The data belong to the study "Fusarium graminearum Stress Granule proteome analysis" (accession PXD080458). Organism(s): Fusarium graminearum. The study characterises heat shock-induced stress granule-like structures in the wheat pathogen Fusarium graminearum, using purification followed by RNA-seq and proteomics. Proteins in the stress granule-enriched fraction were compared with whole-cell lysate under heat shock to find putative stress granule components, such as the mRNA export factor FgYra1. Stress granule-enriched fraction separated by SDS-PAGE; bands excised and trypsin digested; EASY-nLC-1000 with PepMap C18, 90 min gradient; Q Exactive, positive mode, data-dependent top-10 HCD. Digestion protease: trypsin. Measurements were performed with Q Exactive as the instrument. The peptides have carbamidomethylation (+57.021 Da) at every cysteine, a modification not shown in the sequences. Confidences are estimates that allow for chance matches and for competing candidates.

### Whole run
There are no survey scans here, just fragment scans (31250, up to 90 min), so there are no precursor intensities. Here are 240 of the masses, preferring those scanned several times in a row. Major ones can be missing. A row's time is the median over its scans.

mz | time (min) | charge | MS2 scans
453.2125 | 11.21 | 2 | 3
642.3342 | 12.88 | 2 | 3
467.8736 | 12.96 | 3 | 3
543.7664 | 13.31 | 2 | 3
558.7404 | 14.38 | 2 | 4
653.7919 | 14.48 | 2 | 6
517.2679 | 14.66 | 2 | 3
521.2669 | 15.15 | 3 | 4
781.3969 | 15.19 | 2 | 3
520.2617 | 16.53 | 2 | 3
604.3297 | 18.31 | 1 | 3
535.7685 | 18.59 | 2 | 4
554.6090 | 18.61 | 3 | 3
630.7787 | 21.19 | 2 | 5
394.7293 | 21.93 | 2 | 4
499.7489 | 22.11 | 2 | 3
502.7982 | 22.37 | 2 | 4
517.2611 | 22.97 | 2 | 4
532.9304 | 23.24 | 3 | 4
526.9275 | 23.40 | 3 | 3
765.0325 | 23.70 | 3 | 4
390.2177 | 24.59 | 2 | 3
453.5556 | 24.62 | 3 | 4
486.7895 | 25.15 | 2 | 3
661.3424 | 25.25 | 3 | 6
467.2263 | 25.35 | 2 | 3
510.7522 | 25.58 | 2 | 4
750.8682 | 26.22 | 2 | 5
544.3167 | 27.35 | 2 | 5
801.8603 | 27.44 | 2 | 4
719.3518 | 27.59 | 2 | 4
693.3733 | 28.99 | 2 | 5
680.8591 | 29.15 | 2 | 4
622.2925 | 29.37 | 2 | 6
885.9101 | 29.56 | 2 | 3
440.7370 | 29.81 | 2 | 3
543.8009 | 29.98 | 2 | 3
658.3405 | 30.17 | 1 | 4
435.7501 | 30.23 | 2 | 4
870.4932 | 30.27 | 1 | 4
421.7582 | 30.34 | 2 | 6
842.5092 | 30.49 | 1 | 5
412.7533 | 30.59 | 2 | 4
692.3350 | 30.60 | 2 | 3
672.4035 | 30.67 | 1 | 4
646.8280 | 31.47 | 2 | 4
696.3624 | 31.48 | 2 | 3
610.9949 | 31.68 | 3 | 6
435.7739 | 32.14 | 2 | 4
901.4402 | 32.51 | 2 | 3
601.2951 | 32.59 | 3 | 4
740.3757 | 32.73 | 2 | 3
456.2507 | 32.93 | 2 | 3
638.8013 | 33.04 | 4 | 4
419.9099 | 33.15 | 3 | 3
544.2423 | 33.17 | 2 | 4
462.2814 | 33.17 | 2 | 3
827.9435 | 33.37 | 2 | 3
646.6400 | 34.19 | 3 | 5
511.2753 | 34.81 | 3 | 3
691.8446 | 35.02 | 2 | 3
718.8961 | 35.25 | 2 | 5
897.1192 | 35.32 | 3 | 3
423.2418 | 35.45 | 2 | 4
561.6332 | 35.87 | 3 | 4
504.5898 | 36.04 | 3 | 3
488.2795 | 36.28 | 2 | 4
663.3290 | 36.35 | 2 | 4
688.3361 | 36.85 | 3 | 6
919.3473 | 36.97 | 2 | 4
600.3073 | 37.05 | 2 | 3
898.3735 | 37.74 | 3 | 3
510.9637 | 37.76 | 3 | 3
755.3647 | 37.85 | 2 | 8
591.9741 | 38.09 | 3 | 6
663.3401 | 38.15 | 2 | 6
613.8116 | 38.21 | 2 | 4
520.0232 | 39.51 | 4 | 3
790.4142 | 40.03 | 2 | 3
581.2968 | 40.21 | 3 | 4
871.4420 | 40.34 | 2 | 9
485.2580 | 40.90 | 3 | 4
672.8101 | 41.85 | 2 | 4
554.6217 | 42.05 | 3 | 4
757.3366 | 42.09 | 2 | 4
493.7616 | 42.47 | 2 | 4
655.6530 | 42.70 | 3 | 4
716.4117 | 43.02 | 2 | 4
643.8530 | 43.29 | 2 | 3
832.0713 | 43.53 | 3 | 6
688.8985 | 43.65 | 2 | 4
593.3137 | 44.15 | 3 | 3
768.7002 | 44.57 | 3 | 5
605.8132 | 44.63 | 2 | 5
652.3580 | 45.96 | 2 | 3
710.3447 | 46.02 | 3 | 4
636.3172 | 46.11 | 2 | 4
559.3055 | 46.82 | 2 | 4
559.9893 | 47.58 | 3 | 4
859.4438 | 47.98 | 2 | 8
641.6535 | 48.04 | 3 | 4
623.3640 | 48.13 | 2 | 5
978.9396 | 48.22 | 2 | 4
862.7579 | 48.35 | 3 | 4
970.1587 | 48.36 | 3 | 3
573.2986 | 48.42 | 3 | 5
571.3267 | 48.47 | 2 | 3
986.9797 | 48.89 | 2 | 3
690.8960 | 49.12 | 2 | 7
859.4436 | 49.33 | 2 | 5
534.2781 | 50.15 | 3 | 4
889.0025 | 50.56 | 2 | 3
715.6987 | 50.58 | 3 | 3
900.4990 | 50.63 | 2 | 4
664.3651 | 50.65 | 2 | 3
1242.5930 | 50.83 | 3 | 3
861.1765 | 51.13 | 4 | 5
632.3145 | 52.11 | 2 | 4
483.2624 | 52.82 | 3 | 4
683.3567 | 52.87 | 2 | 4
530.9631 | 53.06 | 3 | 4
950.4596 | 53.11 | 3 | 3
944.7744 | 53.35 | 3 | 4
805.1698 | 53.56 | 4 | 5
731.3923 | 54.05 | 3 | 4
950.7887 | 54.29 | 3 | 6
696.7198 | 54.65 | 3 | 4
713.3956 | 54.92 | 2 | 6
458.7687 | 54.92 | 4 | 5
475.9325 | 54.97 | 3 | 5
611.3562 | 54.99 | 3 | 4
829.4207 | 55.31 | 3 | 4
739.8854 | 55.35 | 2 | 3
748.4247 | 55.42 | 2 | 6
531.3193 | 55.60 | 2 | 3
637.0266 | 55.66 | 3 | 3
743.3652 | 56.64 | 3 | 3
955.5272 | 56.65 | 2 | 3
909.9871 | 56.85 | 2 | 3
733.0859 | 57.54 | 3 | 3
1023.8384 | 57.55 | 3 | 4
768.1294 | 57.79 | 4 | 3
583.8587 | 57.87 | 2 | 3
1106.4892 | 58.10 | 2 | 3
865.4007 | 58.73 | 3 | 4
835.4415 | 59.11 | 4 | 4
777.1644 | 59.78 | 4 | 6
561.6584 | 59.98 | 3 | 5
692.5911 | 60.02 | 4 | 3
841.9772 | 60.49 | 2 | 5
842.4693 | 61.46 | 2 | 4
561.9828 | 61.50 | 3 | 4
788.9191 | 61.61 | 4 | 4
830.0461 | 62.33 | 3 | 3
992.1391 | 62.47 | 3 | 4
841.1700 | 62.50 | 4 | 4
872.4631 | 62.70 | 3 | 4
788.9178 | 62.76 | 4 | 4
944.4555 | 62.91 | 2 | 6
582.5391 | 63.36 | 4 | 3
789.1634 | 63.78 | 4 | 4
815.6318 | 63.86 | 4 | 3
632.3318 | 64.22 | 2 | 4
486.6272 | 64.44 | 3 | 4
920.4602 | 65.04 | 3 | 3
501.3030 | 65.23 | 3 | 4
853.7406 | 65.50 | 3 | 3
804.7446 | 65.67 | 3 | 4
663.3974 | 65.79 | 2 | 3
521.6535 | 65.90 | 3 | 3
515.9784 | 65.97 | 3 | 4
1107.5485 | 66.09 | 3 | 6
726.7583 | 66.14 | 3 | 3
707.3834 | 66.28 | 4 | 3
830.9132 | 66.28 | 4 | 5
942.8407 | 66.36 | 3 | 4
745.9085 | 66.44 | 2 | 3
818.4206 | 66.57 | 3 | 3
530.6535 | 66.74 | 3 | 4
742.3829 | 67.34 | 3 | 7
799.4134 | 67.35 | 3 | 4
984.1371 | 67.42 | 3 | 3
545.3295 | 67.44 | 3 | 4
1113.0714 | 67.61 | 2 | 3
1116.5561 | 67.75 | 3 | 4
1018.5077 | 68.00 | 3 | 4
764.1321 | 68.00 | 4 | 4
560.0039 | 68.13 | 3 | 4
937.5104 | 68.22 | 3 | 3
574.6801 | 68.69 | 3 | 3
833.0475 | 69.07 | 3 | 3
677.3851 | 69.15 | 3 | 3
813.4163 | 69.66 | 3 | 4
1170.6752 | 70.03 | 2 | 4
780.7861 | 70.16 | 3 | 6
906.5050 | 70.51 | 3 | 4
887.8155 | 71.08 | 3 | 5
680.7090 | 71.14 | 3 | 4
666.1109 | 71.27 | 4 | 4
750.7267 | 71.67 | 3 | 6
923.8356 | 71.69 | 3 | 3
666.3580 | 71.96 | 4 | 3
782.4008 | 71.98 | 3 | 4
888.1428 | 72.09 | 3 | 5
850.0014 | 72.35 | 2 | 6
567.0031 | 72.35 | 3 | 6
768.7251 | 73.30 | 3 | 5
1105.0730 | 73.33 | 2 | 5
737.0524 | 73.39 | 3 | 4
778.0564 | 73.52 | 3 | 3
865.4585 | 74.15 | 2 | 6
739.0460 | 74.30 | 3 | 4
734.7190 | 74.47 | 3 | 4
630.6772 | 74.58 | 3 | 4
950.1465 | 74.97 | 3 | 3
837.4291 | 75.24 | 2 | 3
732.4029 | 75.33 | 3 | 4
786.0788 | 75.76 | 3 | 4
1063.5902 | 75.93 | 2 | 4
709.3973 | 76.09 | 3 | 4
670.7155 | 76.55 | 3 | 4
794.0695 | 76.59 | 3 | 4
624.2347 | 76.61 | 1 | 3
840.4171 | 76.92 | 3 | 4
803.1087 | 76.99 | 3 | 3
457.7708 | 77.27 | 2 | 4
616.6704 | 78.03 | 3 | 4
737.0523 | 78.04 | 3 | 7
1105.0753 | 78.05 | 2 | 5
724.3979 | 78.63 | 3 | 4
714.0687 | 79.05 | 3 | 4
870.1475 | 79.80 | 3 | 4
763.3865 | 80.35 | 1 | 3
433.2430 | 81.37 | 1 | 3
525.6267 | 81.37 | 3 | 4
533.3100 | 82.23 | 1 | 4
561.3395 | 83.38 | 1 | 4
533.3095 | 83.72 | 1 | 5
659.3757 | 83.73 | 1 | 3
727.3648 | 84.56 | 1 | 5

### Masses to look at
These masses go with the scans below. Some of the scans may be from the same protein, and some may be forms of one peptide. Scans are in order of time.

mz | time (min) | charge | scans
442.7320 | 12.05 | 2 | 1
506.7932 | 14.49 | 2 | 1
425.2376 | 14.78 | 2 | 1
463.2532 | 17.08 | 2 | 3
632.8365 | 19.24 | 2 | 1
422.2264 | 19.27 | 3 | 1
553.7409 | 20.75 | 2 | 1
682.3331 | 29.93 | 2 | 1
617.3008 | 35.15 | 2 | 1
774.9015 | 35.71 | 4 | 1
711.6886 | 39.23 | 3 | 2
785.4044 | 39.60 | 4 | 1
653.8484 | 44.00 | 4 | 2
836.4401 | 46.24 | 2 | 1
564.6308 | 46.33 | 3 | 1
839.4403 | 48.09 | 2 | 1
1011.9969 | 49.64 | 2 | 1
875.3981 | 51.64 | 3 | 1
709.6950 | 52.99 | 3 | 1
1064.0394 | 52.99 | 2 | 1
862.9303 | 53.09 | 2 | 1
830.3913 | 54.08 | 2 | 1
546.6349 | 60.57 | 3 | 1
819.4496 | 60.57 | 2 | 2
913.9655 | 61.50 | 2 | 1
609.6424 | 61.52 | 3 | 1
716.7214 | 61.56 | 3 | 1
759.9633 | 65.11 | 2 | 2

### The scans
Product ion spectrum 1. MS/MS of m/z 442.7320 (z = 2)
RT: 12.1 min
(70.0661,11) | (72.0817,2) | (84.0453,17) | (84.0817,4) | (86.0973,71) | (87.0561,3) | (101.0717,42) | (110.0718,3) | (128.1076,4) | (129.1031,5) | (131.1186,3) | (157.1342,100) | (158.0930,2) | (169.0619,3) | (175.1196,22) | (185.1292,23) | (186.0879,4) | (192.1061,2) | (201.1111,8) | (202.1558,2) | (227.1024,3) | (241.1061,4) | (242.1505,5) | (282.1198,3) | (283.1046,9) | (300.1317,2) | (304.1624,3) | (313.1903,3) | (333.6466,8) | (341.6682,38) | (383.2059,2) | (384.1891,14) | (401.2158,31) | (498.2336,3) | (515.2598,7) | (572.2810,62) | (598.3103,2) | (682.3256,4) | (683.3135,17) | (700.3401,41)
Likeliest peptide: ALQGNPER
Match probability: 0.99
Peak labels: 175.1196 y1+, 304.1624 y2+, 401.2158 y3+, 515.2598 y4+, 572.2810 y5+, 700.3401 y6+, 185.1292 b2+, 313.1903 b3+, 158.0930 y1-NH3+, 383.2059 y3-H2O+, 384.1891 y3-NH3+, 498.2336 y4-NH3+, 682.3256 y6-H2O+, 683.3135 y6-NH3+, 341.6682 y6-H2O++, 157.1342 a2+, 186.0879 int. QG, 227.1024 int. PE, 242.1505 int. LQ, 300.1317 int. QGN, 70.0661 Imm-P, 84.0453 Imm-E-H2O, 86.0973 Imm-L/I, 87.0561 Imm-N, 101.0717 Imm-Q

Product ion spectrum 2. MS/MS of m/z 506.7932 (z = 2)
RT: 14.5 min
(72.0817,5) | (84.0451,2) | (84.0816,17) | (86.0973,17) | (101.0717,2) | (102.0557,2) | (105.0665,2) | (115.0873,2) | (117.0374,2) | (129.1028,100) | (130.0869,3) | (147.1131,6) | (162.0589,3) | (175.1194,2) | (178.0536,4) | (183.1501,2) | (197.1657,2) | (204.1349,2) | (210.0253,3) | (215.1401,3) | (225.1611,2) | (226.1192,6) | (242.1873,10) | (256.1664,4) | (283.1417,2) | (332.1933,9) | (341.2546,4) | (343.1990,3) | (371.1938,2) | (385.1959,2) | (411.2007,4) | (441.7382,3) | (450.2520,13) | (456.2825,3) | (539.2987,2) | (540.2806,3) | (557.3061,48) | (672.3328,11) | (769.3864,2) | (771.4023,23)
Likeliest peptide: LKVDPQGQK
Match probability: 0.99
Peak labels: 147.1131 y1+, 332.1933 y3+, 557.3061 y5+, 672.3328 y6+, 771.4023 y7+, 450.2520 y8++, 242.1873 b2+, 341.2546 b3+, 456.2825 b4+, 129.1028 y1-H2O+, 130.0869 y1-NH3+, 540.2806 y5-NH3+, 441.7382 y8-NH3++, 225.1611 b2-NH3+, 226.1192 int. PQ, 283.1417 int. PQG, 343.1990 int. KVD, 411.2007 int. PQGQ, 72.0817 Imm-V, 84.0451 Imm-Q-NH3, 84.0816 Imm-K-NH3, 86.0973 Imm-L/I, 101.0717 Imm-Q

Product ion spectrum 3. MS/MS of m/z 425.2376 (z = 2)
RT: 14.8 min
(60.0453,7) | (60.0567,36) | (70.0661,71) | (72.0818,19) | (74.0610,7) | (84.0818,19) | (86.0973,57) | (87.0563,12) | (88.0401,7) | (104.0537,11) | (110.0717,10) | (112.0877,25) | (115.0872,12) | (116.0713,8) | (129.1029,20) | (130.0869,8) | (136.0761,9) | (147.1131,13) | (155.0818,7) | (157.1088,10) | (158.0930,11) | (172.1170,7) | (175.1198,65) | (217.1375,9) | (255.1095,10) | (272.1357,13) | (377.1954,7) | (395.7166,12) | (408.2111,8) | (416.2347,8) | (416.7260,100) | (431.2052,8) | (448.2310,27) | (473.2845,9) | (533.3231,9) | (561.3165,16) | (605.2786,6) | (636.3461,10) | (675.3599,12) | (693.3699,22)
Likeliest peptide: RGYALNR
Match probability: 0.99
Peak labels: 175.1198 y1+, 473.2845 y4+, 636.3461 y5+, 693.3699 y6+, 377.1954 b3+, 448.2310 b4+, 561.3165 b5+, 675.3599 b6+, 157.1088 y1-H2O+, 158.0930 y1-NH3+, 272.1357 y2-NH3+, 431.2052 b4-NH3+, 533.3231 a5+, 416.2347 precursor-H2O++, 416.7260 precursor-NH3++, 86.0973 Imm-L/I, 87.0563 Imm-N, 112.0877 Imm-R-NH3, 136.0761 Imm-Y

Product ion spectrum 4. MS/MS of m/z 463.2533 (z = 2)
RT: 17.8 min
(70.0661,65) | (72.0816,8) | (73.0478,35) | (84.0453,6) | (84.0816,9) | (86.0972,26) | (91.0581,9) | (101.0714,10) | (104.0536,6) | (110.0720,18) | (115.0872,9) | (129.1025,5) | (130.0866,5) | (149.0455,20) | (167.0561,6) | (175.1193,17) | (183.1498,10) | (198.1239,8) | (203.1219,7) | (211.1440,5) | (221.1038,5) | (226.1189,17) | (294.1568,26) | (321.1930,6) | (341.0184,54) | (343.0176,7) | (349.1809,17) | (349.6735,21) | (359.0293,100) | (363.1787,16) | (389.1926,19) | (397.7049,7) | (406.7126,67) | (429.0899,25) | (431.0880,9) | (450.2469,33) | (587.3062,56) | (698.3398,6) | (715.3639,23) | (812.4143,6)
Likeliest peptide: LPQHGFAR
Match probability: 0.99
Peak labels: 175.1193 y1+, 450.2469 y4+, 587.3062 y5+, 294.1568 y5++, 715.3639 y6+, 812.4143 y7+, 406.7126 y7++, 211.1440 b2+, 698.3398 y6-NH3+, 349.6735 y6-NH3++, 321.1930 b3-H2O+, 183.1498 a2+, 198.1239 int. PQ-CO, 226.1189 int. PQ, 363.1787 int. PQH, 70.0661 Imm-P, 84.0453 Imm-Q-NH3, 86.0972 Imm-L/I, 101.0714 Imm-Q, 110.0720 Imm-H

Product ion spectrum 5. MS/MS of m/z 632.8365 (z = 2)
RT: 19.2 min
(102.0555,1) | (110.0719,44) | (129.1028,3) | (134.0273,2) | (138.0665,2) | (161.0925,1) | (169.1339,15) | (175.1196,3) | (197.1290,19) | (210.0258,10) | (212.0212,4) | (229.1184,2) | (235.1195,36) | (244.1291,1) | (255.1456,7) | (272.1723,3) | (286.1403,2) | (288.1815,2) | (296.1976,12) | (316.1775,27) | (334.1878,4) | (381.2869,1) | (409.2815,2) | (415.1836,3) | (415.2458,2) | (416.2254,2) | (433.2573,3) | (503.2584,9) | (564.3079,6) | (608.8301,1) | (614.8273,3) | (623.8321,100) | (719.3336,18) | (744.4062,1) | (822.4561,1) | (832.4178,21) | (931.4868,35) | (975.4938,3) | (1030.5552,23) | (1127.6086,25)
Likeliest peptide: HPVVISESGSPR
Match probability: 0.99
Peak labels: 175.1196 y1+, 272.1723 y2+, 416.2254 y4+, 503.2584 y5+, 719.3336 y7+, 832.4178 y8+, 931.4868 y9+, 1030.5552 y10+, 1127.6086 y11+, 564.3079 y11++, 235.1195 b2+, 334.1878 b3+, 433.2573 b4+, 255.1456 y2-NH3+, 316.1775 b3-H2O+, 415.2458 b4-H2O+, 744.4062 b7-H2O+, 975.4938 b10-H2O+, 623.8321 precursor-H2O++, 169.1339 int. PV-CO, 197.1290 int. PV, 296.1976 int. PVV, 409.2815 int. PVVI, 102.0555 Imm-E, 110.0719 Imm-H

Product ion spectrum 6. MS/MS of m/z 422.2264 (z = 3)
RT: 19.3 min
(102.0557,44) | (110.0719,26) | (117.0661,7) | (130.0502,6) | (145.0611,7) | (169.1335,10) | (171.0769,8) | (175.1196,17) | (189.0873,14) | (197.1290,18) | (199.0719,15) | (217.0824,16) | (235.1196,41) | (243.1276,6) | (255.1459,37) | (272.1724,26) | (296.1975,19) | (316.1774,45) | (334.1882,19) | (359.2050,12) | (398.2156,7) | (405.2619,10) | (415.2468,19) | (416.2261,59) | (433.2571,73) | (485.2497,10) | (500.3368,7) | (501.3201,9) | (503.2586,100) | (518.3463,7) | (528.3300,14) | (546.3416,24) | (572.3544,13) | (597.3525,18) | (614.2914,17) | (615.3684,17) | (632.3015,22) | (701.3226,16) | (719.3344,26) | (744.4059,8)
Same neutral mass as scan 5, in a different charge state and at about the same time. The peaks in common include that scan's b2+, b3+, b4+, y1+, y2+, y4+, y5+ and y7+.
Likeliest peptide: HPVVISESGSPR
Match probability: 0.99
Peak labels: 175.1196 y1+, 272.1724 y2+, 359.2050 y3+, 416.2261 y4+, 503.2586 y5+, 632.3015 y6+, 719.3344 y7+, 235.1196 b2+, 334.1882 b3+, 433.2571 b4+, 546.3416 b5+, 255.1459 y2-NH3+, 398.2156 y4-H2O+, 485.2497 y5-H2O+, 243.1276 y5-H2O++, 614.2914 y6-H2O+, 701.3226 y7-H2O+, 316.1774 b3-H2O+, 415.2468 b4-H2O+, 528.3300 b5-H2O+, 615.3684 b6-H2O+, 744.4059 b7-H2O+, 405.2619 a4+, 518.3463 a5+, 117.0661 int. SG-CO, 145.0611 int. SG, 169.1335 int. PV-CO, 189.0873 int. SE-CO, 197.1290 int. PV, 199.0719 int. SE-H2O, 217.0824 int. SE, 296.1975 int. PVV, 102.0557 Imm-E, 110.0719 Imm-H

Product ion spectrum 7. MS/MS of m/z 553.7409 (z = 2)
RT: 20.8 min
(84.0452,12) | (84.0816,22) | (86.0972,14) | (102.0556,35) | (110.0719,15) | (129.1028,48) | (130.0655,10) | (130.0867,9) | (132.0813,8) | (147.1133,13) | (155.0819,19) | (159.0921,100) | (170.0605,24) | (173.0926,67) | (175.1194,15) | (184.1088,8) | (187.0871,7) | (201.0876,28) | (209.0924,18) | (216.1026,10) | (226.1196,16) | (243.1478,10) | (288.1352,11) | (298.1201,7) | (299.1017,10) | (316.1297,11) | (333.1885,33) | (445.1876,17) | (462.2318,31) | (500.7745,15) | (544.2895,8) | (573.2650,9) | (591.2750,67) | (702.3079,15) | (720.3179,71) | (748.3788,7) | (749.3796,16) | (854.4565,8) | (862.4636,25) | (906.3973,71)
Likeliest peptide: AEWEEEGTR
Match probability: 0.99
Peak labels: 175.1194 y1+, 333.1885 y3+, 462.2318 y4+, 591.2750 y5+, 720.3179 y6+, 906.3973 y7+, 201.0876 b2+, 573.2650 y5-H2O+, 702.3079 y6-H2O+, 445.1876 y7-NH3++, 173.0926 a2+, 288.1352 int. EW-CO, 298.1201 int. EW-H2O, 316.1297 int. EW, 84.0452 Imm-E-H2O, 102.0556 Imm-E, 159.0921 Imm-W

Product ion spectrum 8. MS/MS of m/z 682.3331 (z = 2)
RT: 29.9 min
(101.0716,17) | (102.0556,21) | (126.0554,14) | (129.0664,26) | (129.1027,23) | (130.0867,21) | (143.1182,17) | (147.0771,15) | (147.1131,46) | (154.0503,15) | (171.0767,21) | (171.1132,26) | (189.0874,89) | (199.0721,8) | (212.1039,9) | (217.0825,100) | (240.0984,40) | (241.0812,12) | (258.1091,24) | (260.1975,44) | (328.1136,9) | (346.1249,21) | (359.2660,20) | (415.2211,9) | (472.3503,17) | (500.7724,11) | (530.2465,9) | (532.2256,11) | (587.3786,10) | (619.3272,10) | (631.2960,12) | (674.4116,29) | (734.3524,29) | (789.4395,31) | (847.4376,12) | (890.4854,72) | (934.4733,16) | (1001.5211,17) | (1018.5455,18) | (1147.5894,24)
Likeliest peptide: SEEQTDSDLVIK
Match probability: 0.99
Peak labels: 147.1131 y1+, 260.1975 y2+, 359.2660 y3+, 472.3503 y4+, 587.3786 y5+, 674.4116 y6+, 789.4395 y7+, 890.4854 y8+, 1018.5455 y9+, 1147.5894 y10+, 217.0825 b2+, 346.1249 b3+, 129.1027 y1-H2O+, 130.0867 y1-NH3+, 1001.5211 y9-NH3+, 500.7724 y9-H2O++, 199.0721 b2-H2O+, 328.1136 b3-H2O+, 189.0874 a2+, 240.0984 int. EQ-H2O, 258.1091 int. EQ, 415.2211 int. SDLV, 101.0716 Imm-Q, 102.0556 Imm-E

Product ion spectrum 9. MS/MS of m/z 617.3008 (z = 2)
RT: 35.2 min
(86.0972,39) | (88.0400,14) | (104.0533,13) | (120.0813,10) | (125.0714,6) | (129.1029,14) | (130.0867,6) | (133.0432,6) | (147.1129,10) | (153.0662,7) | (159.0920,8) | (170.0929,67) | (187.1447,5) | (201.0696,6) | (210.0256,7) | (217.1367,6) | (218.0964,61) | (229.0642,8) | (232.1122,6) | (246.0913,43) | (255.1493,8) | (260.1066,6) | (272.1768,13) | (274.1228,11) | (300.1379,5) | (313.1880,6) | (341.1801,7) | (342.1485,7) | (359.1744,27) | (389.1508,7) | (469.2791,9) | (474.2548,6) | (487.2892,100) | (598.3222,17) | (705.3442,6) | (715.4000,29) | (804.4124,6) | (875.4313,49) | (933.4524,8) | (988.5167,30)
Likeliest peptide: NMLCVEPGSVK
Match probability: 0.99
Peak labels: 147.1129 y1+, 487.2892 y5+, 715.4000 y7+, 875.4313 y8+, 988.5167 y9+, 246.0913 b2+, 359.1744 b3+, 129.1029 y1-H2O+, 130.0867 y1-NH3+, 469.2791 y5-H2O+, 598.3222 y6-H2O+, 229.0642 b2-NH3+, 342.1485 b3-NH3+, 218.0964 a2+, 232.1122 int. CV-CO, 260.1066 int. CV, 274.1228 int. LC, 341.1801 int. PGSV, 389.1508 int. CVE, 86.0972 Imm-L/I, 104.0533 Imm-M, 133.0432 Imm-C(cam)

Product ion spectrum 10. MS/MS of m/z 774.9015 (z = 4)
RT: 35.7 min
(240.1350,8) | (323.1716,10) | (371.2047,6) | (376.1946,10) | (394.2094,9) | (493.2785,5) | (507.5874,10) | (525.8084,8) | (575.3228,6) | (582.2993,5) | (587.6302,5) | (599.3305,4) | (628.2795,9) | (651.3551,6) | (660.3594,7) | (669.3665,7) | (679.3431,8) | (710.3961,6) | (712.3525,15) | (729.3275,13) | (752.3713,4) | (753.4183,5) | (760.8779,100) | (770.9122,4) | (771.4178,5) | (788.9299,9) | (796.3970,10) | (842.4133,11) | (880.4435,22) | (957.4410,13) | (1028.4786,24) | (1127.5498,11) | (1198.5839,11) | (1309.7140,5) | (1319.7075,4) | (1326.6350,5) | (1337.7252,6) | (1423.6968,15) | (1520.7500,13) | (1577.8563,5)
Likeliest peptide: VDRPNKPSALASTPAAPPQAVADITHDNSR
Match probability: 0.99
Peak labels: 376.1946 y3+, 628.2795 y5+, 729.3275 y6+, 842.4133 y7+, 957.4410 y8+, 1028.4786 y9+, 1127.5498 y10+, 1198.5839 y11+, 1326.6350 y12+, 1423.6968 y13+, 712.3525 y13++, 1520.7500 y14+, 760.8779 y14++, 507.5874 y14+++, 796.3970 y15++, 880.4435 y17++, 371.2047 b3+, 582.2993 b5+, 710.3961 b6+, 575.3228 b11++, 1337.7252 b13+, 669.3665 b13++, 788.9299 b16++, 752.3713 y14-NH3++, 1319.7075 b13-H2O+, 660.3594 b13-H2O++, 240.1350 int. PAA, 323.1716 int. PPQ, 394.2094 int. APPQ, 493.2785 int. PPQAV

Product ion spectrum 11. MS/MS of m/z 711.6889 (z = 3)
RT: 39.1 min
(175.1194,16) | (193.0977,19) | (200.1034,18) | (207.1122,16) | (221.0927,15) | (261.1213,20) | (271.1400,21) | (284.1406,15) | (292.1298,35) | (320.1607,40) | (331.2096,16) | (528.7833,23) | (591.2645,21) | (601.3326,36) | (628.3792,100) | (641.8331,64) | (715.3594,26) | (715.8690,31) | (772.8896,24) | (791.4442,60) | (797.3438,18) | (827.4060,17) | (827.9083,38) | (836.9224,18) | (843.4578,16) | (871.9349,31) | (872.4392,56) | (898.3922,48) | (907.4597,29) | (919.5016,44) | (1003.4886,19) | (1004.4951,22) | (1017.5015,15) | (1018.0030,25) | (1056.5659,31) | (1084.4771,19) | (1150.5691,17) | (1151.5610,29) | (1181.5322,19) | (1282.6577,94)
Likeliest peptide: VGYAAQNFPEHQYPSIVGR
Match probability: 0.99
Peak labels: 175.1194 y1+, 331.2096 y3+, 628.3792 y6+, 791.4442 y7+, 919.5016 y8+, 1056.5659 y9+, 528.7833 y9++, 1282.6577 y11+, 641.8331 y11++, 715.3594 y12++, 871.9349 y15++, 907.4597 y16++, 1017.5015 y18++, 320.1607 b3+, 827.4060 y14-H2O++, 827.9083 y14-NH3++, 193.0977 int. GY-CO, 200.1034 int. AQ, 221.0927 int. GY, 271.1400 int. AAQ, 292.1298 int. QY, 872.4392 y15++ isotope, 1018.0030 y18++ isotope

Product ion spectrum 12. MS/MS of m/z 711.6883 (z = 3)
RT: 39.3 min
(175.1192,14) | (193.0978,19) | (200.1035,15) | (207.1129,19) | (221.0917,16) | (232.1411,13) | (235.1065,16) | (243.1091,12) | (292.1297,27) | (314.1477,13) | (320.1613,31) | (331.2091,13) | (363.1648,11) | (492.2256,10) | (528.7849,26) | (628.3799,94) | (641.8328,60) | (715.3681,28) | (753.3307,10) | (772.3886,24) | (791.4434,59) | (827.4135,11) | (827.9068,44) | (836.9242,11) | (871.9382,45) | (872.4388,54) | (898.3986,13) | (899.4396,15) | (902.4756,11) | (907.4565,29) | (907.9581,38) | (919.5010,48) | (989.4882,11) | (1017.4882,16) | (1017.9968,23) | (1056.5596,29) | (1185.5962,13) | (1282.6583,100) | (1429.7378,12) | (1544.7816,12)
Same precursor as scan 11 and at about the same time. Shared peaks include that scan's y9+, y9++, y11+, y11++, y12++, y15++, y16++ and y18++.
Likeliest peptide: VGYAAQNFPEHQYPSIVGR
Match probability: 0.99
Peak labels: 175.1192 y1+, 232.1411 y2+, 331.2091 y3+, 628.3799 y6+, 791.4434 y7+, 919.5010 y8+, 1056.5596 y9+, 528.7849 y9++, 1185.5962 y10+, 1282.6583 y11+, 641.8328 y11++, 1429.7378 y12+, 715.3681 y12++, 772.3886 y13++, 871.9382 y15++, 907.4565 y16++, 1017.4882 y18++, 320.1613 b3+, 902.4756 y8-NH3+, 827.4135 y14-H2O++, 827.9068 y14-NH3++, 193.0978 int. GY-CO, 200.1035 int. AQ, 207.1129 int. YA-CO, 221.0917 int. GY, 235.1065 int. YA, 243.1091 int. QN, 292.1297 int. QY, 314.1477 int. AQN, 363.1648 int. GYAA, 872.4388 y15++ isotope, 907.9581 y16++ isotope, 1017.9968 y18++ isotope

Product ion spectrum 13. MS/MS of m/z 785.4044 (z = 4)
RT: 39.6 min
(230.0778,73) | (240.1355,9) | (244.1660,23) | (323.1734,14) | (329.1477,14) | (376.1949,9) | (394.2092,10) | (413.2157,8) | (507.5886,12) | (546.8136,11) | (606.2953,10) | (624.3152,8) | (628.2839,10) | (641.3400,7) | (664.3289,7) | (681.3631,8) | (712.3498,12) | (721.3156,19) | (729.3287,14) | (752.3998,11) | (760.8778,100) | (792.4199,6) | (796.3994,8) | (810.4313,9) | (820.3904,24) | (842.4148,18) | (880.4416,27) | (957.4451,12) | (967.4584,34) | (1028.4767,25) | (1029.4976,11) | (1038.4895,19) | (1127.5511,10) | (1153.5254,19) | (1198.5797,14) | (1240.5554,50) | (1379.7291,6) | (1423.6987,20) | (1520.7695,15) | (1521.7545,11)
Relative to scan 10, the neutral mass is about 42.01 Da heavier. Shared peaks include that scan's y11+, y13+, y13++, y14+, y14++, y14+++, y15++ and y17++. Moved by the same mass: scan 10's b3+ to 413.2157, b5+ to 624.3152, b6+ to 752.3998, b13+ to 1379.7291.
Likeliest peptide: [Acetyl]-VDRPNKPSALASTPAAPPQAVADITHDNSR
Match probability: 0.99
Peak labels: 376.1949 y3+, 628.2839 y5+, 729.3287 y6+, 842.4148 y7+, 957.4451 y8+, 1028.4767 y9+, 1127.5511 y10+, 1198.5797 y11+, 1423.6987 y13+, 712.3498 y13++, 1520.7695 y14+, 760.8778 y14++, 507.5886 y14+++, 796.3994 y15++, 880.4416 y17++, 413.2157 b3+, 624.3152 b5+, 752.3998 b6+, 1379.7291 b13+, 606.2953 b5-H2O+, 681.3631 b13-H2O++, 230.0778 int. DN, 240.1355 int. PAA, 323.1734 int. PPQ, 394.2092 int. APPQ

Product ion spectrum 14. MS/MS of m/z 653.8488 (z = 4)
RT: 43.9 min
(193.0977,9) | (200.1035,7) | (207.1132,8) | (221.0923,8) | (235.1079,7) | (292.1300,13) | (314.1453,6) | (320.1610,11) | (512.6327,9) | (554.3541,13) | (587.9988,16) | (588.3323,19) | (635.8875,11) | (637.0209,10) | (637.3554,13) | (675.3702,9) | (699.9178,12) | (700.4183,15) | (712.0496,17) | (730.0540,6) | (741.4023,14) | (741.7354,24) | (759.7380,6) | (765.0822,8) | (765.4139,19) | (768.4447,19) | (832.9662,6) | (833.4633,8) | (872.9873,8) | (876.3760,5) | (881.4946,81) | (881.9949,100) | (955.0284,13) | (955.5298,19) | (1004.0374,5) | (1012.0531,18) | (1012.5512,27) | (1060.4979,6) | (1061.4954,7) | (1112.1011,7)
Compared with scan 11, the neutral mass is about 479.32 Da heavier. The peaks in common include scan 11's b3+. Moved by the same mass, divided by the ion's charge: that scan's y9++ to 768.4447 (y13++ here), y11++ to 881.4946 (y15++ here), y12++ to 955.0284 (y16++ here).
Likeliest peptide: VGYAAQNFPEHQYPSIVGRPILR
Match probability: 0.90
Peak labels: 554.3541 y10++, 635.8875 y11++, 699.9178 y12++, 768.4447 y13++, 512.6327 y13+++, 832.9662 y14++, 881.4946 y15++, 587.9988 y15+++, 955.0284 y16++, 637.0209 y16+++, 1012.0531 y17++, 741.4023 y19+++, 765.0822 y20+++, 320.1610 b3+, 872.9873 y15-NH3++, 193.0977 int. GY-CO, 200.1035 int. AQ, 207.1132 int. YA-CO, 221.0923 int. GY, 235.1079 int. YA, 292.1300 int. QY, 314.1453 int. AQN, 588.3323 y15+++ isotope, 637.3554 y16+++ isotope, 700.4183 y12++ isotope, 741.7354 y19+++ isotope, 765.4139 y20+++ isotope, 833.4633 y14++ isotope, 881.9949 y15++ isotope, 955.5298 y16++ isotope, 1012.5512 y17++ isotope

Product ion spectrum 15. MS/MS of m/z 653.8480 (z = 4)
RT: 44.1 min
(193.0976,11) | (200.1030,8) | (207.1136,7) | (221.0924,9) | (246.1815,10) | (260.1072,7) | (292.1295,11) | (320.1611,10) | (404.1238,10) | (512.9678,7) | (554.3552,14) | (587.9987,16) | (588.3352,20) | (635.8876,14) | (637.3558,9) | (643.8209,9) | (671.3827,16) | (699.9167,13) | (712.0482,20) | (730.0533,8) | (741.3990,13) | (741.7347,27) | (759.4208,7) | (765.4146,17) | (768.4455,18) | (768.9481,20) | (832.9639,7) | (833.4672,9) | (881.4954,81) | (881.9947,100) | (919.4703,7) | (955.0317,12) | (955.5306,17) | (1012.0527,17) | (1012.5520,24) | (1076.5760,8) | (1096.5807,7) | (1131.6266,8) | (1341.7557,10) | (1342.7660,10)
The same precursor as scan 14 and at about the same time. Shared peaks include scan 14's y12++, y13++, y14++, y15++, y15+++, y16++, y17++ and y19+++.
Likeliest peptide: VGYAAQNFPEHQYPSIVGRPILR
Match probability: 0.90
Peak labels: 554.3552 y10++, 635.8876 y11++, 699.9167 y12++, 768.4455 y13++, 832.9639 y14++, 881.4954 y15++, 587.9987 y15+++, 955.0317 y16++, 1012.0527 y17++, 741.3990 y19+++, 320.1611 b3+, 292.1295 int. GYA, 588.3352 y15+++ isotope, 741.7347 y19+++ isotope, 768.9481 y13++ isotope, 833.4672 y14++ isotope, 881.9947 y15++ isotope, 955.5306 y16++ isotope, 1012.5520 y17++ isotope

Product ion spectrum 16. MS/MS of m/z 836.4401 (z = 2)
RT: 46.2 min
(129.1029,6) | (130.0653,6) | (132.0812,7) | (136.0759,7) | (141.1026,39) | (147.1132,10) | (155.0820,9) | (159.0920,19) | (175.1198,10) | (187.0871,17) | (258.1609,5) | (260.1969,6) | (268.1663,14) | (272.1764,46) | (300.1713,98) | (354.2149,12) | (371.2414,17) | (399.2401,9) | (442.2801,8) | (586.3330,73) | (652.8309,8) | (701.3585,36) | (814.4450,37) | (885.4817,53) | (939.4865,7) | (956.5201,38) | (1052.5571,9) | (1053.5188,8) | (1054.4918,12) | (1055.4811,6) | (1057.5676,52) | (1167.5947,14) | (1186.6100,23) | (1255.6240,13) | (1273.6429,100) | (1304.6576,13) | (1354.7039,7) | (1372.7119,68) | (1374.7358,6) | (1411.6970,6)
Likeliest peptide: LWVSETAALDGSAPVR
Match probability: 0.99
Peak labels: 175.1198 y1+, 371.2414 y3+, 442.2801 y4+, 586.3330 y6+, 701.3585 y7+, 814.4450 y8+, 885.4817 y9+, 956.5201 y10+, 1057.5676 y11+, 1186.6100 y12+, 1273.6429 y13+, 1372.7119 y14+, 300.1713 b2+, 399.2401 b3+, 354.2149 y3-NH3+, 939.4865 y10-NH3+, 1255.6240 y13-H2O+, 1354.7039 y14-H2O+, 272.1764 a2+, 268.1663 int. APV, 159.0920 Imm-W

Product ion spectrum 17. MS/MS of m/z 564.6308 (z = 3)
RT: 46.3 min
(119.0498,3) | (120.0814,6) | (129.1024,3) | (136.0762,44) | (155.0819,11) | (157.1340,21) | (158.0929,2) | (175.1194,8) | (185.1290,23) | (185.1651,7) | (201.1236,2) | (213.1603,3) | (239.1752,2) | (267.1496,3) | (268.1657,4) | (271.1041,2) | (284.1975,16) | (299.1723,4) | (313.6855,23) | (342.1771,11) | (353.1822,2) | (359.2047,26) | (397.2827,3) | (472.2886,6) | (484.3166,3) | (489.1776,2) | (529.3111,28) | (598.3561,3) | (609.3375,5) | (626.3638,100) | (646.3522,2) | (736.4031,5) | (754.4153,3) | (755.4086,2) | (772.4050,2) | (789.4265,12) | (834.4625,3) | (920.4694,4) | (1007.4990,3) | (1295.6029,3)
Likeliest peptide: AIVLSGGSSMYPGLPSR
Match probability: 0.99
Peak labels: 175.1194 y1+, 359.2047 y3+, 472.2886 y4+, 529.3111 y5+, 626.3638 y6+, 313.6855 y6++, 789.4265 y7+, 920.4694 y8+, 1007.4990 y9+, 1295.6029 y13+, 185.1290 b2+, 284.1975 b3+, 397.2827 b4+, 484.3166 b5+, 598.3561 b7+, 158.0929 y1-NH3+, 342.1771 y3-NH3+, 609.3375 y6-NH3+, 754.4153 b9-H2O+, 157.1340 a2+, 155.0819 int. PG, 185.1651 int. IV-CO, 201.1236 int. LS, 213.1603 int. IV, 268.1657 int. PGL, 136.0762 Imm-Y

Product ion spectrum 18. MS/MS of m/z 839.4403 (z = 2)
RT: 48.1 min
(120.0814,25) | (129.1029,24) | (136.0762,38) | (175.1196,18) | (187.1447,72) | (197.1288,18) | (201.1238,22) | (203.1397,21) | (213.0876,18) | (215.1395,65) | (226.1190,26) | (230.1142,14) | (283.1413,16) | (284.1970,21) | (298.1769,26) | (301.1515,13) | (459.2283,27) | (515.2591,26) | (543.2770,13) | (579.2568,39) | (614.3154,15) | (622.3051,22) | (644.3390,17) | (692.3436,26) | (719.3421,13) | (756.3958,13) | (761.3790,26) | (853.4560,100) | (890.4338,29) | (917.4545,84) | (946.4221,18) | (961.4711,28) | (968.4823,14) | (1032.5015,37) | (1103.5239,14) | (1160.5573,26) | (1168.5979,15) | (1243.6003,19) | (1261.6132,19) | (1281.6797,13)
Likeliest peptide: LEKGDAFEAAQTITLA
Match probability: 0.99
Peak labels: 203.1397 y2+, 543.2770 b5+, 614.3154 b6+, 761.3790 b7+, 890.4338 b8+, 961.4711 b9+, 1032.5015 b10+, 1160.5573 b11+, 1261.6132 b12+, 1243.6003 b12-H2O+, 622.3051 b12-H2O++, 215.1395 a2+, 301.1515 int. KGD, 120.0814 Imm-F

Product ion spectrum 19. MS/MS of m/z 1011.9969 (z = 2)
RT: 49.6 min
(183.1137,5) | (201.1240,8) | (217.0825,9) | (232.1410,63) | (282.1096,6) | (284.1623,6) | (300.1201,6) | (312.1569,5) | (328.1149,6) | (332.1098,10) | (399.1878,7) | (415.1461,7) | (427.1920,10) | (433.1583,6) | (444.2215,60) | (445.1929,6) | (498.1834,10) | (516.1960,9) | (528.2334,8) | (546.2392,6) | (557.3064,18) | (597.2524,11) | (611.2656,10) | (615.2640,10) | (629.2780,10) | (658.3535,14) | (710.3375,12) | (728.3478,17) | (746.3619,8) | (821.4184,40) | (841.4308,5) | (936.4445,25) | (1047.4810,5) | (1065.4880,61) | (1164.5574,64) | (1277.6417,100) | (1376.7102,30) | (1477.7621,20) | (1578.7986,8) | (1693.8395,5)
Likeliest peptide: LSEDTTVLVEDYTLPDGR
Match probability: 0.99
Peak labels: 232.1410 y2+, 444.2215 y4+, 557.3064 y5+, 658.3535 y6+, 821.4184 y7+, 936.4445 y8+, 1065.4880 y9+, 1164.5574 y10+, 1277.6417 y11+, 1376.7102 y12+, 1477.7621 y13+, 1578.7986 y14+, 1693.8395 y15+, 201.1240 b2+, 445.1929 b4+, 546.2392 b5+, 746.3619 b7+, 427.1920 y4-NH3+, 1047.4810 y9-H2O+, 183.1137 b2-H2O+, 312.1569 b3-H2O+, 528.2334 b5-H2O+, 629.2780 b6-H2O+, 728.3478 b7-H2O+, 841.4308 b8-H2O+, 217.0825 int. SE, 332.1098 int. SED, 433.1583 int. SEDT

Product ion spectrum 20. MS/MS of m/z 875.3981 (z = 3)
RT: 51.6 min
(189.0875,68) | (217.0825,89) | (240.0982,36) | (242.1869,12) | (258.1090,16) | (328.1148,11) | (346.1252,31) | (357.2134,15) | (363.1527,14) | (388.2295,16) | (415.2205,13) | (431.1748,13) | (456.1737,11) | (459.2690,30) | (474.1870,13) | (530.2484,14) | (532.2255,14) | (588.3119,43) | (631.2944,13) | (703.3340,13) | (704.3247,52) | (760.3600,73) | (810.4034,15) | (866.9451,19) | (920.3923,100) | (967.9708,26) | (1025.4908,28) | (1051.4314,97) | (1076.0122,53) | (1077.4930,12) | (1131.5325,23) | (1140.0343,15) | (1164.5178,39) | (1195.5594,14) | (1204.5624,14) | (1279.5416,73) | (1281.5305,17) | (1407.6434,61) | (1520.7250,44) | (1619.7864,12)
Compared with scan 8, this peptide measures about 1260.52 Da heavier. Shared peaks include scan 8's b2+ and b3+. Shifted by that mass: scan 8's y1+ to 1407.6434 (y13+ here), y2+ to 1520.7250 (y14+ here), y3+ to 1619.7864 (y15+ here).
Likeliest peptide: SEEQTDSDLVIKDIMCGDEAAAAR
Match probability: 0.99
Peak labels: 388.2295 y4+, 459.2690 y5+, 588.3119 y6+, 703.3340 y7+, 760.3600 y8+, 920.3923 y9+, 1051.4314 y10+, 1164.5178 y11+, 1279.5416 y12+, 1407.6434 y13+, 704.3247 y13++, 1520.7250 y14+, 1619.7864 y15+, 810.4034 y15++, 866.9451 y16++, 967.9708 y18++, 1025.4908 y19++, 1076.0122 y20++, 1140.0343 y21++, 1204.5624 y22++, 217.0825 b2+, 346.1252 b3+, 474.1870 b4+, 1131.5325 y21-NH3++, 1195.5594 y22-H2O++, 328.1148 b3-H2O+, 456.1737 b4-H2O+, 189.0875 a2+, 240.0982 int. EQ-H2O, 242.1869 int. IK, 258.1090 int. EQ, 357.2134 int. IKD, 415.2205 int. SDLV

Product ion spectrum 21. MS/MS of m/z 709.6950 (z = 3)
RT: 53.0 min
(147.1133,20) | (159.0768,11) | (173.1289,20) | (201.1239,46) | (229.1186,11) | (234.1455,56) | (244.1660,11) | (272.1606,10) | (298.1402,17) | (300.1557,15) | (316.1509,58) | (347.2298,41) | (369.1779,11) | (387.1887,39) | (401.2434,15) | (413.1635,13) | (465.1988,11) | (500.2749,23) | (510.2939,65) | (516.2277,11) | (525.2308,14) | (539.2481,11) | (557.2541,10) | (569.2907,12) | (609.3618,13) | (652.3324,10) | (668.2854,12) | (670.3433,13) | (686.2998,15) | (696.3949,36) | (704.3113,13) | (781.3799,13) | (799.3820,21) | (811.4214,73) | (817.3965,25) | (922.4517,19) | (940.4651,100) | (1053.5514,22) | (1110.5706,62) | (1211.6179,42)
Likeliest peptide: ISDIASTEVTGLEDSVYLSK
Match probability: 0.98
Peak labels: 147.1133 y1+, 234.1455 y2+, 347.2298 y3+, 510.2939 y4+, 609.3618 y5+, 696.3949 y6+, 811.4214 y7+, 940.4651 y8+, 1053.5514 y9+, 1110.5706 y10+, 1211.6179 y11+, 201.1239 b2+, 316.1509 b3+, 500.2749 b5+, 817.3965 b8+, 922.4517 y8-H2O+, 298.1402 b3-H2O+, 569.2907 b6-H2O+, 670.3433 b7-H2O+, 799.3820 b8-H2O+, 173.1289 a2+, 159.0768 int. AS, 229.1186 int. DI, 272.1606 int. IAS, 300.1557 int. DIA, 387.1887 int. SDIA, 465.1988 int. DSVY

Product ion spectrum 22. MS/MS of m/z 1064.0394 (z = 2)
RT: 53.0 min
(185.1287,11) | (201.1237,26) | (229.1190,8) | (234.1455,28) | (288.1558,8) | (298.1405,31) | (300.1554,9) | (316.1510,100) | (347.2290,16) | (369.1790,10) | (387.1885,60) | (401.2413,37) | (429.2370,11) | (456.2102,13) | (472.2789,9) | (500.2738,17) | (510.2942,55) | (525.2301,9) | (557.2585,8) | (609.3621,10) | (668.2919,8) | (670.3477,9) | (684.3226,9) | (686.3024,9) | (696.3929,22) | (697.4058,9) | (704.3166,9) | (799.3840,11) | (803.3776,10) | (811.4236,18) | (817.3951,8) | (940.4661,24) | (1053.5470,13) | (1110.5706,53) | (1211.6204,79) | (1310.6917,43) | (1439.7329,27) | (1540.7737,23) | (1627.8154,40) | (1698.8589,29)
The same neutral mass as scan 21, at another charge and at about the same time. Recurring here: scan 21's y4+, y5+, y6+, y7+, y8+, y9+, y10+ and y11+.
Likeliest peptide: ISDIASTEVTGLEDSVYLSK
Match probability: 0.99
Peak labels: 234.1455 y2+, 347.2290 y3+, 510.2942 y4+, 609.3621 y5+, 696.3929 y6+, 811.4236 y7+, 940.4661 y8+, 1053.5470 y9+, 1110.5706 y10+, 1211.6204 y11+, 1310.6917 y12+, 1439.7329 y13+, 1540.7737 y14+, 1627.8154 y15+, 1698.8589 y16+, 201.1237 b2+, 316.1510 b3+, 429.2370 b4+, 500.2738 b5+, 817.3951 b8+, 298.1405 b3-H2O+, 670.3477 b7-H2O+, 799.3840 b8-H2O+, 288.1558 a3+, 401.2413 a4+, 472.2789 a5+, 185.1287 int. IA, 229.1190 int. DI, 300.1554 int. DIA, 387.1885 int. SDIA

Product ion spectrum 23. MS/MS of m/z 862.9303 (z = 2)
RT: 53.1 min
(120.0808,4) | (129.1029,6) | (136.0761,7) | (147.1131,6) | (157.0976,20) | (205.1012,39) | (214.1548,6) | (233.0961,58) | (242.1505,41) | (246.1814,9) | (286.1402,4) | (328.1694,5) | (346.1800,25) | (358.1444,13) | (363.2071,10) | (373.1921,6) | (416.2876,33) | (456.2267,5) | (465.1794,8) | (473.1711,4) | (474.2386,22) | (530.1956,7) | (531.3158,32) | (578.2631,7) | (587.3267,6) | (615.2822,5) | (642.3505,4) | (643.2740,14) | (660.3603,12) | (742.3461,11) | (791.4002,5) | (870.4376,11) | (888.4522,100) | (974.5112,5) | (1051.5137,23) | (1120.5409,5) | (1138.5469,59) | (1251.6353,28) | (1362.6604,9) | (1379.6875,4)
Likeliest peptide: TMLQISYPMEN[Deamidated]GIVK
Match probability: 0.99
Peak labels: 147.1131 y1+, 246.1814 y2+, 416.2876 y4+, 531.3158 y5+, 660.3603 y6+, 791.4002 y7+, 888.4522 y8+, 1051.5137 y9+, 1138.5469 y10+, 1251.6353 y11+, 1379.6875 y12+, 233.0961 b2+, 346.1800 b3+, 474.2386 b4+, 587.3267 b5+, 129.1029 y1-H2O+, 642.3505 y6-H2O+, 870.4376 y8-H2O+, 1120.5409 y10-H2O+, 1362.6604 y12-NH3+, 328.1694 b3-H2O+, 456.2267 b4-H2O+, 205.1012 a2+, 214.1548 int. LQ-CO, 242.1505 int. LQ, 286.1402 int. N[Deamidated]GI, 358.1444 int. PME, 373.1921 int. MLQ, 473.1711 int. PMEN[Deamidated], 530.1956 int. PMEN[Deamidated]G, 643.2740 int. PMEN[Deamidated]GI, 136.0761 Imm-Y

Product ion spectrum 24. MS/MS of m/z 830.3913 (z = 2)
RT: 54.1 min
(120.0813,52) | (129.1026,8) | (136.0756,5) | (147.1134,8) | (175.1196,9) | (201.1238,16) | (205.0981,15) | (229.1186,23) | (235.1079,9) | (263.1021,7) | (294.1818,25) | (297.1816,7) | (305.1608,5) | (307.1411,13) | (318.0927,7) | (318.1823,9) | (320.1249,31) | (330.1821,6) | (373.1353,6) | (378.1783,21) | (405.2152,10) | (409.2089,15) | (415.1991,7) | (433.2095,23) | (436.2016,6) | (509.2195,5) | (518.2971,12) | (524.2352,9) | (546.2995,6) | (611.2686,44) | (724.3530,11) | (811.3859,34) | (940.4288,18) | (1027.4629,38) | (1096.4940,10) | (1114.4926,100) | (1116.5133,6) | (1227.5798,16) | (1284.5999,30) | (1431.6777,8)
Likeliest peptide: LDFGLSSESISDDFK
Match probability: 0.99
Peak labels: 147.1134 y1+, 294.1818 y2+, 409.2089 y3+, 524.2352 y4+, 611.2686 y5+, 724.3530 y6+, 811.3859 y7+, 940.4288 y8+, 1027.4629 y9+, 1114.4926 y10+, 1227.5798 y11+, 1284.5999 y12+, 1431.6777 y13+, 229.1186 b2+, 433.2095 b4+, 546.2995 b5+, 129.1026 y1-H2O+, 415.1991 b4-H2O+, 201.1238 a2+, 405.2152 a4+, 518.2971 a5+, 205.0981 int. FG, 235.1079 int. DF-CO, 263.1021 int. DF, 318.0927 int. SDD, 318.1823 int. FGL, 320.1249 int. DFG, 120.0813 Imm-F

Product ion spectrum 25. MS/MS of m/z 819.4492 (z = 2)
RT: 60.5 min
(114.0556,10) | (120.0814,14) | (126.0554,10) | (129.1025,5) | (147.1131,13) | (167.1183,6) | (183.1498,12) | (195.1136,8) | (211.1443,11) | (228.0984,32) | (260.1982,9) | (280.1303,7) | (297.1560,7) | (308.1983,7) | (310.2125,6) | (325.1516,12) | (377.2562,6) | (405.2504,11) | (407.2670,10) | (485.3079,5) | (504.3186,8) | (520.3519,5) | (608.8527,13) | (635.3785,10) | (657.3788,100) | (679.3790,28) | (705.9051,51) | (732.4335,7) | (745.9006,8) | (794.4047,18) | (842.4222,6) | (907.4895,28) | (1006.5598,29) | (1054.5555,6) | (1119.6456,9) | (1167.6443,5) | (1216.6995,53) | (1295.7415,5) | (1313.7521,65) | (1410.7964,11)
Likeliest peptide: [Acetyl]-ANPPPIVLDGGTGFLK
Match probability: 0.99
Peak labels: 147.1131 y1+, 260.1982 y2+, 407.2670 y3+, 679.3790 y7+, 794.4047 y8+, 907.4895 y9+, 1006.5598 y10+, 1119.6456 y11+, 1216.6995 y12+, 608.8527 y12++, 1313.7521 y13+, 657.3788 y13++, 1410.7964 y14+, 705.9051 y14++, 114.0556 b1+, 228.0984 b2+, 325.1516 b3+, 129.1025 y1-H2O+, 1295.7415 y13-H2O+, 297.1560 a3+, 167.1183 int. PP-CO, 183.1498 int. PI-CO, 195.1136 int. PP, 211.1443 int. PI, 308.1983 int. PPI, 310.2125 int. PIV, 405.2504 int. PPPI, 504.3186 int. PPPIV, 520.3519 int. PPIVL, 635.3785 int. PPIVLD, 120.0814 Imm-F

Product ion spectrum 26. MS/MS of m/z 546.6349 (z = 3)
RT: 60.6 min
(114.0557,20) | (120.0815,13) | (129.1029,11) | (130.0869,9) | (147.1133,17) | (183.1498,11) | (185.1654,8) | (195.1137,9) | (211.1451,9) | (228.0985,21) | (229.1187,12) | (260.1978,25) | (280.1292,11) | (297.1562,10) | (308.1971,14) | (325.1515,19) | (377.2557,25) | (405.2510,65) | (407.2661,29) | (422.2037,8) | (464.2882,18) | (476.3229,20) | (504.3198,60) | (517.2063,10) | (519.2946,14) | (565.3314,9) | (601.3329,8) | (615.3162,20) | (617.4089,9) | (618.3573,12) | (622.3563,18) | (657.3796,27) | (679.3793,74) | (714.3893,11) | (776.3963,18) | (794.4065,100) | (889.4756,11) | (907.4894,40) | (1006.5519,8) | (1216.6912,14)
Same neutral mass as scan 25, in a different charge state and at about the same time. The peaks in common include scan 25's y2+, y3+, y7+, y8+, y9+, y10+, y12+ and y13++.
Likeliest peptide: [Acetyl]-ANPPPIVLDGGTGFLK
Match probability: 0.99
Peak labels: 147.1133 y1+, 260.1978 y2+, 407.2661 y3+, 464.2882 y4+, 565.3314 y5+, 622.3563 y6+, 679.3793 y7+, 794.4065 y8+, 907.4894 y9+, 1006.5519 y10+, 1216.6912 y12+, 657.3796 y13++, 114.0557 b1+, 228.0985 b2+, 325.1515 b3+, 422.2037 b4+, 129.1029 y1-H2O+, 130.0869 y1-NH3+, 776.3963 y8-H2O+, 889.4756 y9-H2O+, 615.3162 b6-NH3+, 714.3893 b7-NH3+, 297.1562 a3+, 183.1498 int. PI-CO, 195.1137 int. PP, 211.1451 int. PI, 229.1187 int. LD, 308.1971 int. PPI, 405.2510 int. PPPI, 504.3198 int. PPPIV, 120.0815 Imm-F

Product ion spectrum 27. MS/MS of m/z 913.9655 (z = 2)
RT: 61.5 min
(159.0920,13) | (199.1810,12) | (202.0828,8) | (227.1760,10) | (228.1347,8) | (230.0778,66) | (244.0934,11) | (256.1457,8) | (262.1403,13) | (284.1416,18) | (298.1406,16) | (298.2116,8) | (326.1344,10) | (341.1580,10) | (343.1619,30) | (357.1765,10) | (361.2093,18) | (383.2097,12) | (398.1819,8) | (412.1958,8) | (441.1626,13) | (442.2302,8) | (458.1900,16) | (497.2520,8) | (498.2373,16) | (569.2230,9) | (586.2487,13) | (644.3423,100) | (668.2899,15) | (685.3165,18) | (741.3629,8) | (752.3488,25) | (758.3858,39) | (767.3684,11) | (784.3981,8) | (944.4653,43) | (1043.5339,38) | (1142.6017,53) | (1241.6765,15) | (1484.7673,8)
Likeliest peptide: DNLDQVVVWNPWVDK
Match probability: 0.90
Peak labels: 262.1403 y2+, 361.2093 y3+, 644.3423 y5+, 758.3858 y6+, 944.4653 y7+, 1043.5339 y8+, 1142.6017 y9+, 1241.6765 y10+, 1484.7673 y12+, 230.0778 b2+, 343.1619 b3+, 458.1900 b4+, 586.2487 b5+, 685.3165 b6+, 741.3629 y6-NH3+, 326.1344 b3-NH3+, 441.1626 b4-NH3+, 569.2230 b5-NH3+, 668.2899 b6-NH3+, 202.0828 a2+, 228.1347 int. NL, 244.0934 int. DQ, 256.1457 int. PW-CO, 284.1416 int. PW, 298.2116 int. VVV, 357.1765 int. LDQ, 383.2097 int. PWV, 398.1819 int. WNP, 442.2302 int. DQVV, 497.2520 int. VWNP, 498.2373 int. PWVD, 159.0920 Imm-W

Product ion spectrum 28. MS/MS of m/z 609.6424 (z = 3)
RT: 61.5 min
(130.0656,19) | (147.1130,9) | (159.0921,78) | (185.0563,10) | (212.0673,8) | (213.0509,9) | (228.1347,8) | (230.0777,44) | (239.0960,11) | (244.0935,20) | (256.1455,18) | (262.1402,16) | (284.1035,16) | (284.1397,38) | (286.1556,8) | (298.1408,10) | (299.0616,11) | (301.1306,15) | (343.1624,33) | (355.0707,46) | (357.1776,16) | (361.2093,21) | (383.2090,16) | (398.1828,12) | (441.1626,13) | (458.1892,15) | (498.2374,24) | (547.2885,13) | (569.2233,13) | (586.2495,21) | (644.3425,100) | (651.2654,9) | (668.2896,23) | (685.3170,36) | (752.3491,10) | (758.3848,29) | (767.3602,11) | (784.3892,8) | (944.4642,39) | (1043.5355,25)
The same neutral mass as scan 27, in a different charge state and at about the same time. Recurring here: that scan's b5+, b6+, y2+, y3+, y5+, y6+, y7+ and y8+.
Likeliest peptide: DNLDQVVVWNPWVDK
Match probability: 0.99
Peak labels: 147.1130 y1+, 262.1402 y2+, 361.2093 y3+, 547.2885 y4+, 644.3425 y5+, 758.3848 y6+, 944.4642 y7+, 1043.5355 y8+, 230.0777 b2+, 343.1624 b3+, 458.1892 b4+, 586.2495 b5+, 685.3170 b6+, 784.3892 b7+, 212.0673 b2-H2O+, 213.0509 b2-NH3+, 441.1626 b4-NH3+, 569.2233 b5-NH3+, 668.2896 b6-NH3+, 767.3602 b7-NH3+, 228.1347 int. NL, 244.0935 int. DQ, 256.1455 int. PW-CO, 284.1397 int. PW, 286.1556 int. VW, 301.1306 int. WN, 357.1776 int. LDQ, 383.2090 int. PWV, 398.1828 int. WNP, 498.2374 int. PWVD, 159.0921 Imm-W

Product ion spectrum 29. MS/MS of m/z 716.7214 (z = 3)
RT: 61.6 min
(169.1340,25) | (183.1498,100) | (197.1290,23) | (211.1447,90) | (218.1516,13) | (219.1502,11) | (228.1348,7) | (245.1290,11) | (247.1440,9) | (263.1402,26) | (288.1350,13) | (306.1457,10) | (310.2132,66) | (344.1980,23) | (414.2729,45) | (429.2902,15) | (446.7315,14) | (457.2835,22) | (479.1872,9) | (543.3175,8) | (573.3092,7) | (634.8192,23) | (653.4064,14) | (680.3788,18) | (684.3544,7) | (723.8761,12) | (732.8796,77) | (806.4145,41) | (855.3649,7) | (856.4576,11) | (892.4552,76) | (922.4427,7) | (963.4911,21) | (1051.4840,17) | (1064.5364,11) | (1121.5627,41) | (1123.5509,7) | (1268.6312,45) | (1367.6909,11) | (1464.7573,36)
Likeliest peptide: GGIPIVFPVFGTAPDHEPVAK
Match probability: 0.99
Peak labels: 218.1516 y2+, 414.2729 y4+, 543.3175 y5+, 680.3788 y6+, 892.4552 y8+, 446.7315 y8++, 963.4911 y9+, 1064.5364 y10+, 1121.5627 y11+, 1268.6312 y12+, 634.8192 y12++, 1367.6909 y13+, 684.3544 y13++, 1464.7573 y14+, 732.8796 y14++, 806.4145 y15++, 228.1348 b3+, 723.8761 y14-H2O++, 169.1340 int. PV-CO, 183.1498 int. IP-CO, 197.1290 int. PV, 211.1447 int. IP, 219.1502 int. VF-CO, 245.1290 int. FP, 247.1440 int. VF, 288.1350 int. FGT-H2O, 306.1457 int. FGT, 310.2132 int. PIV, 344.1980 int. VFP, 457.2835 int. PIVF, 479.1872 int. PDHE, 573.3092 int. PVFGTA, 653.4064 int. PIVFPV

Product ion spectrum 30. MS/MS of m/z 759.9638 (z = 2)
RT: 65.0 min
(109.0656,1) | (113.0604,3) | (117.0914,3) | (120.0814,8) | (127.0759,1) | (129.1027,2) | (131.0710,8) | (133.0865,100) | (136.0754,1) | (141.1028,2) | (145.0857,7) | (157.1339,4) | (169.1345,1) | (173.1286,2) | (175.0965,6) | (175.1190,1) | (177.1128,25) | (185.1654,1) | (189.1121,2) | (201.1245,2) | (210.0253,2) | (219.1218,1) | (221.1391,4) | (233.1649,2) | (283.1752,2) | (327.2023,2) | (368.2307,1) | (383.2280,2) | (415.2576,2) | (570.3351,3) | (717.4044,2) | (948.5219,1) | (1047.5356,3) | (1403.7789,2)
Likeliest peptide: not identified

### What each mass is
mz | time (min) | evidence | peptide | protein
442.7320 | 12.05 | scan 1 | ALQGNPER | Chromosome 2, complete genome (I1RKR9)
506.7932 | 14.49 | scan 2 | LKVDPQGQK | Chromosome 2, complete genome (I1RKR9)
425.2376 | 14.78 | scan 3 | RGYALNR | Chromosome 2, complete genome (I1RKR9)
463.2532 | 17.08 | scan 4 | LPQHGFAR | Glucose-6-phosphate 1-epimerase (A0A2H3FUK2)
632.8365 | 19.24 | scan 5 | HPVVISESGSPR | Glucose-6-phosphate 1-epimerase (A0A2H3FUK2)
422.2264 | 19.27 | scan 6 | HPVVISESGSPR | Glucose-6-phosphate 1-epimerase (A0A2H3FUK2)
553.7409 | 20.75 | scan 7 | AEWEEEGTR | Chromosome 2, complete genome (I1RKR9)
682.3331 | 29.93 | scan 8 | SEEQTDSDLVIK | Chromosome 2, complete genome (I1RKR9)
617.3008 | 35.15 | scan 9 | NMLCVEPGSVK | Glucose-6-phosphate 1-epimerase (A0A2H3FUK2)
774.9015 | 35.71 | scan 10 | VDRPNKPSALASTPAAPPQAVADITHDNSR | Glucose-6-phosphate 1-epimerase (A0A2H3FUK2)
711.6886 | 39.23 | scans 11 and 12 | VGYAAQNFPEHQYPSIVGR | Chromosome 2, complete genome (I1RKR9)
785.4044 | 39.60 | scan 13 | [Acetyl]-VDRPNKPSALASTPAAPPQAVADITHDNSR | Glucose-6-phosphate 1-epimerase (A0A2H3FUK2)
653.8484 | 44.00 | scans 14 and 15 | VGYAAQNFPEHQYPSIVGRPILR | Chromosome 2, complete genome (I1RKR9)
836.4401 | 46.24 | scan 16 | LWVSETAALDGSAPVR | Glucose-6-phosphate 1-epimerase (A0A2H3FUK2)
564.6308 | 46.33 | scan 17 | AIVLSGGSSMYPGLPSR | Chromosome 2, complete genome (I1RKR9)
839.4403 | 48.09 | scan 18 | LEKGDAFEAAQTITLA | Glucose-6-phosphate 1-epimerase (A0A2H3FUK2)
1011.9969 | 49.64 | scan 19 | LSEDTTVLVEDYTLPDGR | Chromosome 2, complete genome (I1RKR9)
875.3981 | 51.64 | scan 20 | SEEQTDSDLVIKDIMCGDEAAAAR | Chromosome 2, complete genome (I1RKR9)
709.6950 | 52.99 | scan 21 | ISDIASTEVTGLEDSVYLSK | Glucose-6-phosphate 1-epimerase (A0A2H3FUK2)
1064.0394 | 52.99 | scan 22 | ISDIASTEVTGLEDSVYLSK | Glucose-6-phosphate 1-epimerase (A0A2H3FUK2)
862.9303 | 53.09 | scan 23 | TMLQISYPMEN[Deamidated]GIVK | Chromosome 2, complete genome (I1RKR9)
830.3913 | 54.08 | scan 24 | LDFGLSSESISDDFK | Glucose-6-phosphate 1-epimerase (A0A2H3FUK2)
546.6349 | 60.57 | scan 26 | [Acetyl]-ANPPPIVLDGGTGFLK | Chromosome 2, complete genome (I1RKR9)
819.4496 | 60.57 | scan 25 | [Acetyl]-ANPPPIVLDGGTGFLK | Chromosome 2, complete genome (I1RKR9)
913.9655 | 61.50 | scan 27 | DNLDQVVVWNPWVDK | Glucose-6-phosphate 1-epimerase (A0A2H3FUK2)
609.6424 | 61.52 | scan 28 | DNLDQVVVWNPWVDK | Glucose-6-phosphate 1-epimerase (A0A2H3FUK2)
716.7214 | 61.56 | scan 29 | GGIPIVFPVFGTAPDHEPVAK | Glucose-6-phosphate 1-epimerase (A0A2H3FUK2)
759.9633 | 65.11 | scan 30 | unknown | -

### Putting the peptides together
- Scans 1, 2, 3, 7, 8, 11, 12, 14, 15, 17, 19, 20, 23, 25 and 26: 12 peptides of Chromosome 2, complete genome (FG04485.1, I1RKR9, Gibberella zeae). These scans cover residues 2-79, 96-104, 198-204, 231-248, 298-314, 327-334 and 374-382 of its 390 residues.
- Scans 4, 5, 6, 9, 10, 13, 16, 18, 21, 22, 24, 27, 28 and 29: 10 peptides of Glucose-6-phosphate 1-epimerase (FUG_LOCUS289714, A0A2H3FUK2, Gibberella zeae). These scans cover residues 2-31, 63-107, 128-142, 188-207, 237-248, 254-268, 283-293 and 298-313 of its 313 residues.